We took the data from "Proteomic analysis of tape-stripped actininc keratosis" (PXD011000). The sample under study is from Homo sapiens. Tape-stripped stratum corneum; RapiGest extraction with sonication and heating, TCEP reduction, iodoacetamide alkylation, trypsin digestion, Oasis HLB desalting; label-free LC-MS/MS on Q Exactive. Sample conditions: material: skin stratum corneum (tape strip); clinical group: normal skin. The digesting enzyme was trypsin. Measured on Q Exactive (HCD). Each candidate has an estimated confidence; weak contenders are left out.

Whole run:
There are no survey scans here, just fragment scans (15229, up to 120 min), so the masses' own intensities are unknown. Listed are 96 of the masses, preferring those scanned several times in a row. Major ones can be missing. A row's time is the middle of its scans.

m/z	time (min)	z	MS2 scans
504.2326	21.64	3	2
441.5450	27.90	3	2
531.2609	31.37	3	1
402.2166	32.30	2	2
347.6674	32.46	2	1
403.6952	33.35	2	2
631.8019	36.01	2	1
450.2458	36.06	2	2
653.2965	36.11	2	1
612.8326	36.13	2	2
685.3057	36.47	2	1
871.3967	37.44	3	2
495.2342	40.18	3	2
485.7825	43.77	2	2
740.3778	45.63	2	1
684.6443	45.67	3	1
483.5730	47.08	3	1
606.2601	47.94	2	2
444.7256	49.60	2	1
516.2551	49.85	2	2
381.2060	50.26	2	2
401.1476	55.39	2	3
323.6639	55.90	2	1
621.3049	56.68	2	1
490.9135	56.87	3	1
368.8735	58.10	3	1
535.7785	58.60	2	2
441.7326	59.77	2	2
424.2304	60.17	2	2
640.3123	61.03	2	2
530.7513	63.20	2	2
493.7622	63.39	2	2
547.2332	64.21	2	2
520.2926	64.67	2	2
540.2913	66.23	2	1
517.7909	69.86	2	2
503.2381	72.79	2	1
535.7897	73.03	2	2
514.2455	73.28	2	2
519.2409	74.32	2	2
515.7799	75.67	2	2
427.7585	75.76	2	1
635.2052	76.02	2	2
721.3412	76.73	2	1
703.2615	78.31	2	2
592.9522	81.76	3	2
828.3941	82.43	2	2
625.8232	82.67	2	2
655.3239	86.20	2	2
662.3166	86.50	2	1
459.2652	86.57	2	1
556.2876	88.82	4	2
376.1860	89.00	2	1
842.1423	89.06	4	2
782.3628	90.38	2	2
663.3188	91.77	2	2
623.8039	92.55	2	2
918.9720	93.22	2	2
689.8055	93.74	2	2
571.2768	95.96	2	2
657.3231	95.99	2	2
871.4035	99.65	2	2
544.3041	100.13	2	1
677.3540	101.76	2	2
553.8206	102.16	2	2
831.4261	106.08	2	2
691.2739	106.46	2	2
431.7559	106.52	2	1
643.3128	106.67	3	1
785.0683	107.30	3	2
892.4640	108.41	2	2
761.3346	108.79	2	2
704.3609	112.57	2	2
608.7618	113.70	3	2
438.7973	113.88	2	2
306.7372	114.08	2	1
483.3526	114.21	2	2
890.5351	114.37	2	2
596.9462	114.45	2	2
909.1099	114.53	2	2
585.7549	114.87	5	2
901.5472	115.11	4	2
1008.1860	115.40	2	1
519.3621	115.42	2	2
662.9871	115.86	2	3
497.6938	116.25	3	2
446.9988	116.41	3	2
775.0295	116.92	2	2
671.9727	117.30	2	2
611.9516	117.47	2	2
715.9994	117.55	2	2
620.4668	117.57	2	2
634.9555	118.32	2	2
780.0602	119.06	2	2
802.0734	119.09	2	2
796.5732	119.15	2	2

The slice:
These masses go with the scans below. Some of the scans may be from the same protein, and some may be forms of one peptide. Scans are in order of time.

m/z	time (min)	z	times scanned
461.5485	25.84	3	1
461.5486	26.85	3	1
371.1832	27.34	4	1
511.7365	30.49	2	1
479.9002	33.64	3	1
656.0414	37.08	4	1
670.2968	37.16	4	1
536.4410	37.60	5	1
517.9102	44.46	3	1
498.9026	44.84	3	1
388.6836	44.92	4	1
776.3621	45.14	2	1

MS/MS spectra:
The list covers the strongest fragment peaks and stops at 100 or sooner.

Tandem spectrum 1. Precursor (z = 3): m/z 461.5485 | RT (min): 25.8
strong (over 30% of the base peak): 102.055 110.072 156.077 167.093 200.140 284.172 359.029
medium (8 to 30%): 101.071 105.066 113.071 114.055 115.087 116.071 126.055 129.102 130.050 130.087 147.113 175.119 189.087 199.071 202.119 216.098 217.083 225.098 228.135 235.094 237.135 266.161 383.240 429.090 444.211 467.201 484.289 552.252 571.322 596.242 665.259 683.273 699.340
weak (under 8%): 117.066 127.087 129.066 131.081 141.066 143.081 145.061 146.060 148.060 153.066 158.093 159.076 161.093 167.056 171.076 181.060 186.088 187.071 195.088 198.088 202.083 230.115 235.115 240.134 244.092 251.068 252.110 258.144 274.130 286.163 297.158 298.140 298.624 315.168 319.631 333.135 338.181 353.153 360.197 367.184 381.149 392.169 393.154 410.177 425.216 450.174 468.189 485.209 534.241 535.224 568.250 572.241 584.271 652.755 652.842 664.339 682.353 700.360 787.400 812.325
Sequences that fit:
#1 SQH[Carbamidomethyl]GESESTVHK - 0.75
#2 anything else - 0.25
Source protein: Filaggrin-2 (FLG2, Q5D862), if the peptide is right
Ions assigned: 110.072 H immonium, 102.055 E immonium, 284.172 y2, 571.322 y5, 129.102 y1-H2O, 147.113 y1, 266.161 y2-H2O, 596.242 b5, 130.087 y1-NH3, 484.289 y4, 216.098 b2, 225.098 b4-H2O^2, 199.071 b2-NH3, 383.240 y3, 683.273 b6, 467.201 b4, 101.071 Q immonium, 665.259 b6-H2O, 410.177 b3, 450.174 b8^2, 812.325 b7, 787.400 y7, 392.169 b3-H2O, 333.135 b6-H2O^2, 198.088 b2-H2O, 682.353 y6-H2O, 381.149 internal H[Carbamidomethyl]GE, 286.163 y5^2, 425.216 internal STVH, 393.154 b3-NH3, 298.624 b5^2, 700.360 y6, 584.271 y10^2, 338.181 internal TVH, 568.250 a5

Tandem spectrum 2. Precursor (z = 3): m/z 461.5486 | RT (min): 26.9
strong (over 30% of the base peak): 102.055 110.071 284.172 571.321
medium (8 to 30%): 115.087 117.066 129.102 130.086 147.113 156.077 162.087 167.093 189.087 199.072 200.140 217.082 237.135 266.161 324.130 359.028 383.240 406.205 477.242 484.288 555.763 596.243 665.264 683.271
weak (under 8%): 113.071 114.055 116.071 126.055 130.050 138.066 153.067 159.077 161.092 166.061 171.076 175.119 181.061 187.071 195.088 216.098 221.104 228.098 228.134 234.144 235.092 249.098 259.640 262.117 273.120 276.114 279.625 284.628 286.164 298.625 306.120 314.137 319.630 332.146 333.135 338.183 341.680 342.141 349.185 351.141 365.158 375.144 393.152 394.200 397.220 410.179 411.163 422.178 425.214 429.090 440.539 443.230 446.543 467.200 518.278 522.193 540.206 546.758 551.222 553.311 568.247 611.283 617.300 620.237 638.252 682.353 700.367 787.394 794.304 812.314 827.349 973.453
Sequences that fit:
#1 [Carbamidomethyl]-SQHGESESTVHK - 0.70
#2 anything else - 0.30
Source protein: Filaggrin-2 (FLG2, Q5D862), if the peptide is right
Ions assigned: 110.071 H immonium, 102.055 E immonium, 284.172 y2, 571.321 y5, 117.066 a1, 266.161 y2-H2O, 147.113 y1, 129.102 y1-H2O, 596.243 b5, 484.288 y4, 199.072 internal ES-H2O, 189.087 internal ST, 130.086 y1-NH3, 167.093 internal HG-CO, 217.082 internal ES, 383.240 y3, 665.264 b6-H2O, 683.271 b6, 324.130 internal HGE, 555.763 y10^2, 237.135 internal VH, 195.088 internal HG, 393.152 b3-NH3, 171.076 internal ST-H2O, 425.214 internal STVH, 286.164 y5^2, 273.120 b2, 787.394 y7, 410.179 b3, 298.625 b5^2, 700.367 y6, 306.120 internal HGE-H2O, 338.183 internal TVH, 812.314 b7, 682.353 y6-H2O, 159.077 internal GE-CO, 341.680 y6-H2O^2, 467.200 b4, 333.135 b6-H2O^2, 411.163 internal HGES, 553.311 y5-H2O, 187.071 internal GE, 342.141 b6^2, 611.283 y11-NH3^2, 546.758 y10-H2O^2, 394.200 y7^2, 973.453 y9, 161.092 internal ST-CO, 794.304 b7-H2O, 568.247 a5

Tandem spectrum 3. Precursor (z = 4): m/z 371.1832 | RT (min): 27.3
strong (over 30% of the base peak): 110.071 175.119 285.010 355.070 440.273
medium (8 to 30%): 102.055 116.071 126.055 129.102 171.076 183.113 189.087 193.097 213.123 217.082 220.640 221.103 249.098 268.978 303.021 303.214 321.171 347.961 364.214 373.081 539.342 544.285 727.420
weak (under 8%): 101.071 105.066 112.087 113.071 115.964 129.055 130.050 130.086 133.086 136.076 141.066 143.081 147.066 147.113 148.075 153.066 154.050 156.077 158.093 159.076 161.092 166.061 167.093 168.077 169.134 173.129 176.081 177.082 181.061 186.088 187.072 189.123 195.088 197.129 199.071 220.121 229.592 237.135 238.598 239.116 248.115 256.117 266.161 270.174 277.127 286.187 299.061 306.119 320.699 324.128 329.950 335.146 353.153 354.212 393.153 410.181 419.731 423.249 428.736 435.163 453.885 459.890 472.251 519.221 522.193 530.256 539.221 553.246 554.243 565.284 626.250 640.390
Sequences that fit:
#1 SQHGESESTVHKR - 0.99
Source protein: Filaggrin-2 (FLG2, Q5D862)
Ions assigned: 110.071 H immonium, 440.273 y3, 175.119 y1, 303.214 y2, 102.055 E immonium, 220.640 y3^2, 539.342 y4, 364.214 y6^2, 727.420 y6, 419.731 y7-H2O^2, 306.119 internal HGE-H2O, 472.251 y8^2, 199.071 b2-NH3, 270.174 y4^2, 320.699 y5^2, 640.390 y5, 158.093 y1-NH3, 335.146 b3-H2O, 101.071 Q immonium, 168.077 b3-H2O^2, 423.249 y3-NH3, 539.221 b5, 428.736 y7^2, 410.181 b4, 112.087 R-NH3 immonium, 177.082 b3^2, 286.187 y2-NH3, 393.153 b4-NH3, 626.250 b6, 565.284 y10^2, 522.193 b5-NH3, 324.128 internal HGE, 353.153 b3

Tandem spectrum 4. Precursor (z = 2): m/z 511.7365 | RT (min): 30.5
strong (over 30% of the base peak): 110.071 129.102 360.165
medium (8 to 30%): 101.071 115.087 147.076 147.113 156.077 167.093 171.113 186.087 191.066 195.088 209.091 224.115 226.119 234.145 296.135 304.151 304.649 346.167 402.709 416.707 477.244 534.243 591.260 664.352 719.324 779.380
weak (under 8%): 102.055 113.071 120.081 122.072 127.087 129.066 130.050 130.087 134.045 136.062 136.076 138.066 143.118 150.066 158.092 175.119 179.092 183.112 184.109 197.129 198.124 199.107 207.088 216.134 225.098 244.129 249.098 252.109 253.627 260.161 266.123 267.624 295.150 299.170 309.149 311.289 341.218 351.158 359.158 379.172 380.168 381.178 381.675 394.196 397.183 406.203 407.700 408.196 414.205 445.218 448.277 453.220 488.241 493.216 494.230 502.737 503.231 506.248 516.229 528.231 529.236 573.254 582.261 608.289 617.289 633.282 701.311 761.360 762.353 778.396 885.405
Sequences that fit:
#1 HGTTHGQIGD - 0.99
Source protein: Filaggrin-2 (FLG2, Q5D862)
Ions assigned: 110.071 H immonium, 360.165 b7^2, 167.093 a2, 101.071 Q immonium, 195.088 b2, 719.324 b7, 186.087 internal GQ, 296.135 b3, 591.260 b6, 416.707 b8^2, 191.066 y2, 534.243 b5, 304.151 y3, 171.113 internal IG, 267.624 b5^2, 445.218 b9^2, 397.183 b4, 143.118 internal IG-CO, 134.045 y1, 885.405 y9, 379.172 b4-H2O, 351.158 b7-H2O^2, 506.248 a5, 573.254 b6-H2O, 516.229 b5-H2O, 407.700 b8-H2O^2, 701.311 b7-H2O, 299.170 internal GQI, 408.196 b8-NH3^2, 158.092 internal GQ-CO

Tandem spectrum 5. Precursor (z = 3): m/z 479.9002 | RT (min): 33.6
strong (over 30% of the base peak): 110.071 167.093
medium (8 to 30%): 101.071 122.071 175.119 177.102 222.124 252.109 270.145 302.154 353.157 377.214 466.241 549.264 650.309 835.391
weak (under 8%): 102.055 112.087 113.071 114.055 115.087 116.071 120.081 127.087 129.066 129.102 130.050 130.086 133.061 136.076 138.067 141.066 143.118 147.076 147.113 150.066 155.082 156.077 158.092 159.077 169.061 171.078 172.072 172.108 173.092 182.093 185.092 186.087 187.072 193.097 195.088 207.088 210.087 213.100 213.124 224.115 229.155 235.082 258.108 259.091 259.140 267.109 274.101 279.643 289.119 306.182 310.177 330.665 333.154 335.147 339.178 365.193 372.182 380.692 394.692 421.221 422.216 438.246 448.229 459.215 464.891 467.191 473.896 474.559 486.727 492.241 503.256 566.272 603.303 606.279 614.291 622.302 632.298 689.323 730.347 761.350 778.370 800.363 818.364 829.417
Sequences that fit:
#1 [Carbamidomethyl]-HGTIHGQTGDTTR - 0.65
#2 H[Carbamidomethyl]GTIHGQTGDTTR - 0.25
Source protein: Filaggrin-2 (FLG2, Q5D862)
Ions assigned (best match): 110.071 H immonium, 167.093 a1, 650.309 y6, 466.241 b4, 835.391 y8, 377.214 y3, 175.119 y1, 549.264 y5, 302.154 b5^2, 353.157 b3, 101.071 Q immonium, 252.109 b2, 224.115 a2, 195.088 b1, 186.087 internal GQ, 448.229 b4-H2O, 158.092 y1-NH3, 438.246 a4, 778.370 y7, 486.727 y9^2, 159.077 internal GT, 330.665 b6^2, 112.087 R-NH3 immonium, 394.692 b7^2, 492.241 y4, 818.364 y8-NH3, 761.350 y7-NH3, 622.302 y12^2, 259.140 y2-NH3, 473.896 precursor-H2O^3, 141.066 internal GT-H2O, 335.147 b3-H2O, 603.303 b5, 274.101 internal TGD

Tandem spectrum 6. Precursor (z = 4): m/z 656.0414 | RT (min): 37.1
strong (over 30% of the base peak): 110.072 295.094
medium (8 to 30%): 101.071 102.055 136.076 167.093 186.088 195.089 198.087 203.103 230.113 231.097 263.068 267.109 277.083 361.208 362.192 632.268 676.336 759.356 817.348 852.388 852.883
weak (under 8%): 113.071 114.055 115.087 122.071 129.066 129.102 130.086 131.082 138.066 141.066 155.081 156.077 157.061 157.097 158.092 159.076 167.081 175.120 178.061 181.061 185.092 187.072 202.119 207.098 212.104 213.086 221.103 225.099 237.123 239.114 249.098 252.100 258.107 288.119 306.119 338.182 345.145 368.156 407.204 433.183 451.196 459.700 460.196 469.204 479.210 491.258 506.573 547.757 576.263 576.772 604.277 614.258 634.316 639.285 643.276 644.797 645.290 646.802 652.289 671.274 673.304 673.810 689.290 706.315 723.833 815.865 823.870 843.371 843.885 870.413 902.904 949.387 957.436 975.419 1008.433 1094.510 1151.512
Sequences that fit:
#1 HETTYGQTGEATGHGHSGHGQSTQR - 0.99
Source protein: Filaggrin-2 (FLG2, Q5D862)
Ions assigned: 110.072 H immonium, 267.109 b2, 136.076 Y immonium, 230.113 internal ATG, 676.336 y6, 852.883 y17^2 iso1, 817.348 b7, 102.055 E immonium, 632.268 b5, 852.388 y17^2, 101.071 Q immonium, 759.356 y15^2, 175.120 y1, 723.833 y14^2, 689.290 b6, 239.114 a2, 451.196 b4-H2O, 673.810 y13^2 iso1, 469.204 b4, 902.904 y18^2, 249.098 b2-H2O, 957.436 y9, 644.797 y12^2, 614.258 b5-H2O, 870.413 y8, 673.304 y13^2, 491.258 y4, 368.156 b3, 345.145 b6^2, 1151.512 y11, 843.371 y17-H2O^2, 547.757 y10^2, 237.123 y4-H2O^2, 459.700 b8^2, 975.419 b9, 407.204 y7^2, 212.104 internal ATG-H2O, 288.119 internal TGE, 1094.510 y10, 671.274 b6-H2O, 604.277 a5, 479.210 b9-H2O^2, 576.263 y11^2, 158.092 y1-NH3, 823.870 y16^2, 506.573 y15^3, 258.107 internal GEA

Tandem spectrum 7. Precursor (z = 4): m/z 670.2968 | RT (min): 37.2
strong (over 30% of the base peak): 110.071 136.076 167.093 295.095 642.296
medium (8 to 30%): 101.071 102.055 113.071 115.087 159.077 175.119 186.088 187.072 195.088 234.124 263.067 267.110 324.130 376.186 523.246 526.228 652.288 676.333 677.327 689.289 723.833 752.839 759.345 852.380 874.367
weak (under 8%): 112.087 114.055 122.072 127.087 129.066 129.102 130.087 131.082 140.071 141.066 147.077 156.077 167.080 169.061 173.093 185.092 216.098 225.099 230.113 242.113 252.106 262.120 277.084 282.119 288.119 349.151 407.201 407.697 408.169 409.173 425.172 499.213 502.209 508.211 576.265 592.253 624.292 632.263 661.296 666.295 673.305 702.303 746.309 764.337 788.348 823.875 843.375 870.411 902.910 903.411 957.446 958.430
Sequences that fit:
#1 H[Carbamidomethyl]ETTYGQTGEATGHGHSGHGQSTQR - 0.45
#2 [Carbamidomethyl]-HETTYGQTGEATGHGHSGHGQSTQR - 0.40
#3 anything else - 0.15
Source protein: Filaggrin-2 (FLG2, Q5D862)
Ions assigned (best match): 110.071 H immonium, 167.093 a1, 136.076 Y immonium, 101.071 Q immonium, 689.289 b5, 186.088 internal GQ, 526.228 b4, 195.088 internal GH, 102.055 E immonium, 324.130 b2, 852.380 y17^2, 676.333 y6, 175.119 y1, 723.833 y14^2, 187.072 internal GE, 874.367 b7, 759.345 y15^2, 159.077 internal TG, 903.411 y18^2 iso1, 282.119 internal GHS, 746.309 b6, 957.446 y9, 661.296 a5, 225.099 internal HS, 843.375 y17-H2O^2, 349.151 internal YGQ, 902.910 y18^2, 508.211 b4-H2O, 673.305 y13^2, 131.082 internal TG-CO, 576.265 y11^2, 870.411 y8, 288.119 internal TGE, 823.875 y16^2, 958.430 y19-NH3^2, 216.098 internal QS, 141.066 internal TG-H2O, 764.337 b14^2, 230.113 internal QT, 252.106 internal GHG, 169.061 internal GE-H2O, 112.087 R-NH3 immonium, 407.201 y7^2, 425.172 b3, 173.093 internal AT

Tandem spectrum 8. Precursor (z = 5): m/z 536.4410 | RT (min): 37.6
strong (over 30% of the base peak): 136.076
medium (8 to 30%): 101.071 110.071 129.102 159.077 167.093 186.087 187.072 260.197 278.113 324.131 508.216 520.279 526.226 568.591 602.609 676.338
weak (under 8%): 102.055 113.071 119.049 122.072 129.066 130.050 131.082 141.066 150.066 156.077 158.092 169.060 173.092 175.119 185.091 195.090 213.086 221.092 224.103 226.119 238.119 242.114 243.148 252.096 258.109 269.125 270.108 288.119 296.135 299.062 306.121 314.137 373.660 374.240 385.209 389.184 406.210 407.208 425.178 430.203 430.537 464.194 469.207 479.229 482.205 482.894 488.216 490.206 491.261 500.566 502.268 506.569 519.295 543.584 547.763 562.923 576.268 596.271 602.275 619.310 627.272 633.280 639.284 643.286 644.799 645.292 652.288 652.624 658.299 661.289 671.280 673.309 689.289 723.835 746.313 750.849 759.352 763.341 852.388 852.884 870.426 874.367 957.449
Relative to scan 6, this peptide measures about 57.03 Da heavier. Recurring here: scan 6's y10^2, y11^2, y12^2, y13^2, y14^2, y15^2, y15^3 and y17^2. Shifted by that mass, divided by the ion's charge: that scan's b3 to 425.178, b4 to 526.226, b5 to 689.289, b6 to 746.313, b6^2 to 373.660.
Sequences that fit:
#1 [Carbamidomethyl]-HETTYGQTGEATGHGHSGHGQSTQR - 0.70
#2 H[Carbamidomethyl]ETTYGQTGEATGHGHSGHGQSTQR - 0.15
Source protein: Filaggrin-2 (FLG2, Q5D862)
Ions assigned (best match): 136.076 Y immonium, 167.093 a1, 110.071 H immonium, 526.226 b4, 508.216 b4-H2O, 324.131 b2, 159.077 internal TG, 568.591 y17^3, 186.087 internal GQ, 676.338 y6, 187.072 internal GE, 101.071 Q immonium, 602.609 y18^3 iso1, 506.569 y15^3, 102.055 E immonium, 425.178 b3, 689.289 b5, 141.066 internal TG-H2O, 746.313 b6, 175.119 y1, 296.135 a2, 602.275 y18^3, 195.090 b1, 576.268 y11^2, 759.352 y15^2, 491.261 y4, 723.835 y14^2, 673.309 y13^2, 671.280 b5-H2O, 169.060 internal GE-H2O, 874.367 b7, 288.119 internal TGE, 270.108 internal TGE-H2O, 957.449 y9, 482.894 y14^3, 407.208 y7^2, 479.229 y9^2, 258.109 internal GEA, 870.426 y8, 644.799 y12^2, 131.082 internal TG-CO, 852.884 y17^2 iso1, 619.310 y5, 373.660 b6^2, 852.388 y17^2, 173.092 internal AT, 221.092 internal YG, 750.849 y15-NH3^2, 430.537 y12^3 iso1, 547.763 y10^2, 488.216 b8^2, 430.203 y12^3, 158.092 y1-NH3, 306.121 b2-H2O

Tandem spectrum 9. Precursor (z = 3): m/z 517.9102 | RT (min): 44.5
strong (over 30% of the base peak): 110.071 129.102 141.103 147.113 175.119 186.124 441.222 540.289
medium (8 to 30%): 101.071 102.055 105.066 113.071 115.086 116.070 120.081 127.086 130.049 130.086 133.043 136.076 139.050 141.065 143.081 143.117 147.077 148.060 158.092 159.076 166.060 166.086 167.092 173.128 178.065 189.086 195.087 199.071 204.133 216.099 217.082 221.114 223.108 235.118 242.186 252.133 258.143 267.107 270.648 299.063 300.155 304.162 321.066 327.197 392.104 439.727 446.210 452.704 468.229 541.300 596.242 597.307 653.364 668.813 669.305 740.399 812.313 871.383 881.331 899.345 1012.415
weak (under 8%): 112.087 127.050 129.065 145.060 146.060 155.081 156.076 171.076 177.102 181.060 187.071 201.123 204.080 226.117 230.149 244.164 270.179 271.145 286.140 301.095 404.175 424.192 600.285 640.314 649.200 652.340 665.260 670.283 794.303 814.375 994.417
Sequences that fit:
#1 SQHGE[Carbamidomethyl]SESIVHER - 0.50
#2 SQH[Carbamidomethyl]GESESIVHER - 0.20
#3 anything else - 0.30
Source protein: Filaggrin-2 (FLG2, Q5D862), if the peptide is right
Ions assigned (best match): 110.071 H immonium, 441.222 y3, 175.119 y1, 540.289 y4, 304.162 y2, 221.114 y3^2, 102.055 E immonium, 899.345 b8, 881.331 b8-H2O, 270.648 y4^2, 199.071 b2-NH3, 216.099 b2, 740.399 y6, 668.813 y11^2, 446.210 y11^3, 596.242 b5, 101.071 Q immonium, 653.364 y5, 812.313 b7, 1012.415 b9, 158.092 y1-NH3, 794.303 b7-H2O, 112.087 R-NH3 immonium, 994.417 b9-H2O, 424.192 y3-NH3, 665.260 b6-H2O, 600.285 y10^2

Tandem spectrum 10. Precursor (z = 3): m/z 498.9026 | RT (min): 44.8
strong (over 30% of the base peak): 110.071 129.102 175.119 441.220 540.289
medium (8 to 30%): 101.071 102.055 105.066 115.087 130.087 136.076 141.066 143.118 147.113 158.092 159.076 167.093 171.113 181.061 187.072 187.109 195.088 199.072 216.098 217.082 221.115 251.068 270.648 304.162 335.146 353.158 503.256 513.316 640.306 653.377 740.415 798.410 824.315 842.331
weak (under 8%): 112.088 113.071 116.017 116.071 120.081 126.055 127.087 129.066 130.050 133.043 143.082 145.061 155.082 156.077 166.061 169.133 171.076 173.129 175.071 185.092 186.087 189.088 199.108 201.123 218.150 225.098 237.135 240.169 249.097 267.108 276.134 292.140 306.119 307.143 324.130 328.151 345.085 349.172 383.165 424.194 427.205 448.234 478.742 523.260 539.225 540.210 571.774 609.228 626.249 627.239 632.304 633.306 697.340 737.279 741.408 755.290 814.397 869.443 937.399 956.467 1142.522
Sequences that fit:
#1 SQHGESESIVHER - 0.99
Source protein: Filaggrin-2 (FLG2, Q5D862)
Ions assigned: 110.071 H immonium, 441.220 y3, 540.289 y4, 175.119 y1, 102.055 E immonium, 640.306 y11^2, 304.162 y2, 216.098 b2, 217.082 internal ES, 195.088 internal HG, 842.331 b8, 221.115 y3^2, 101.071 Q immonium, 199.072 b2-NH3, 187.072 internal GE, 824.315 b8-H2O, 167.093 internal HG-CO, 740.415 y6, 270.648 y4^2, 353.158 b3, 159.076 internal GE-CO, 335.146 b3-H2O, 158.092 y1-NH3, 653.377 y5, 189.088 internal ES-CO, 173.129 internal SI-CO, 539.225 b5, 427.205 y11^3, 237.135 internal VH, 609.228 b6-NH3, 571.774 y10^2, 956.467 y8, 424.194 y3-NH3, 937.399 b9-H2O, 267.108 internal HE, 1142.522 y10, 324.130 internal HGE, 626.249 b6, 478.742 y8^2, 249.097 internal HE-H2O, 737.279 b7-H2O, 755.290 b7, 523.260 y4-NH3, 201.123 internal SI, 306.119 internal HGE-H2O, 112.088 R-NH3 immonium, 869.443 y7

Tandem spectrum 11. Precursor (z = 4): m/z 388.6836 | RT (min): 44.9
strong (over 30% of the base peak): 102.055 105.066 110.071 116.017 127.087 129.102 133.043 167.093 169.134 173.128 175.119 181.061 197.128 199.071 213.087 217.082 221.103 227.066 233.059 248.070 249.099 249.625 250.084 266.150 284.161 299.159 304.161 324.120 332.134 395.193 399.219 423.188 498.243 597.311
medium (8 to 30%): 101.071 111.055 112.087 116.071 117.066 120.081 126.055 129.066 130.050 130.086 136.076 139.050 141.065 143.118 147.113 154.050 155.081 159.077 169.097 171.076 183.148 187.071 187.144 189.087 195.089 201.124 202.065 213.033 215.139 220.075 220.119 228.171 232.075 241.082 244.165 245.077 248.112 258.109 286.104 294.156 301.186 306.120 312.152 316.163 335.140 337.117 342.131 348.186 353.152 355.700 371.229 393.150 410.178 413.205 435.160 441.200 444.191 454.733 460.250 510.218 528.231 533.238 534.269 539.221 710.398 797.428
Relative to scan 10, this peptide measures about 57.02 Da heavier. Recurring here: that scan's b5, y1 and y2. Moved by the same mass, divided by the ion's charge: scan 10's b3 to 410.178 (b4 here), y3 to 498.243, y3^2 to 249.625, y4 to 597.311, y4^2 to 299.159.
Sequences that fit:
#1 SQHGESESIVH[Carbamidomethyl]ER - 0.90
Source protein: Filaggrin-2 (FLG2, Q5D862)
Ions assigned: 498.243 y3, 597.311 y4, 110.071 H immonium, 102.055 E immonium, 175.119 y1, 199.071 b2-NH3, 304.161 y2, 249.625 y3^2, 399.219 y6^2, 299.159 y4^2, 797.428 y6, 454.733 y7-H2O^2, 710.398 y5, 355.700 y5^2, 539.221 b5, 410.178 b4, 101.071 Q immonium, 393.150 b4-NH3, 112.087 R-NH3 immonium

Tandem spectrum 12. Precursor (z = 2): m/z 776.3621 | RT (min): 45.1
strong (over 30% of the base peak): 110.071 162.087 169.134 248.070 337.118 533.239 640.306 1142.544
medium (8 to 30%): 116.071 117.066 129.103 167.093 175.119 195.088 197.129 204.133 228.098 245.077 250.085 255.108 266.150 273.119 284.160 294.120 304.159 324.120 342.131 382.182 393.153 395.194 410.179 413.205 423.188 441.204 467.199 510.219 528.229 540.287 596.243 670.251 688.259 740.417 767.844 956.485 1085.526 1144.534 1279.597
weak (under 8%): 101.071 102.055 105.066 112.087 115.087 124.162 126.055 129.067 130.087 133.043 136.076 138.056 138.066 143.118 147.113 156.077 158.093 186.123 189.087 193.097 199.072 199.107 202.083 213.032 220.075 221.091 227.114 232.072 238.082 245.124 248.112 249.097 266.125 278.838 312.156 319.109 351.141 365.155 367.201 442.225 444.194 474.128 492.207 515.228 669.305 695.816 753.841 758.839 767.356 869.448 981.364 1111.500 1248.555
Sequences that fit:
#1 [Carbamidomethyl]-SQHGESESIVHER - 0.40
#2 anything else - 0.60
Source protein: Filaggrin-2 (FLG2, Q5D862), if the peptide is right
Ions assigned: 110.071 H immonium, 1142.544 y10, 640.306 y11^2, 175.119 y1, 1279.597 y11, 117.066 a1, 273.119 b2, 956.485 y8, 393.153 b3-NH3, 410.179 b3, 540.287 y4, 1085.526 y9, 304.159 y2, 596.243 b5, 767.844 precursor-NH3^2, 382.182 a3, 255.108 b2-H2O, 467.199 b4, 869.448 y7, 767.356 precursor-H2O^2, 245.124 a2, 101.071 Q immonium, 695.816 y12-NH3^2, 1111.500 b10, 1248.555 b11, 112.087 R-NH3 immonium, 102.055 E immonium, 158.093 y1-NH3

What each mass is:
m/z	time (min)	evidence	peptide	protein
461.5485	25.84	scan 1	SQH[Carbamidomethyl]GESESTVHK (uncertain)	FLG2, if the peptide is right
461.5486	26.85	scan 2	[Carbamidomethyl]-SQHGESESTVHK (uncertain)	FLG2, if the peptide is right
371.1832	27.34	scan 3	SQHGESESTVHKR	FLG2
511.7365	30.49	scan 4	HGTTHGQIGD	FLG2
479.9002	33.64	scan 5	[Carbamidomethyl]-HGTIHGQTGDTTR (site uncertain)	FLG2
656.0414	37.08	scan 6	HETTYGQTGEATGHGHSGHGQSTQR	FLG2
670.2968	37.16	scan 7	H[Carbamidomethyl]ETTYGQTGEATGHGHSGHGQSTQR (site uncertain)	FLG2
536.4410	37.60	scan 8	[Carbamidomethyl]-HETTYGQTGEATGHGHSGHGQSTQR (site uncertain)	FLG2
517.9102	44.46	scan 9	SQHGE[Carbamidomethyl]SESIVHER (uncertain)	FLG2, if the peptide is right
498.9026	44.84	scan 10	SQHGESESIVHER	FLG2
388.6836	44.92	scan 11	SQHGESESIVH[Carbamidomethyl]ER	FLG2
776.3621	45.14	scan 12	[Carbamidomethyl]-SQHGESESIVHER (only a guess)	FLG2, if the peptide is right

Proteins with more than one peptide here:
- Scans 3, 4, 5, 6, 7, 8, 10 and 11: 5 peptides of Filaggrin-2 (FLG2, Q5D862). These scans cover residues 1388-1412, 1617-1626, 1754-1779 and 1906-1918 of its 2391 residues. Scans 1, 2, 9 and 12 may belong here too.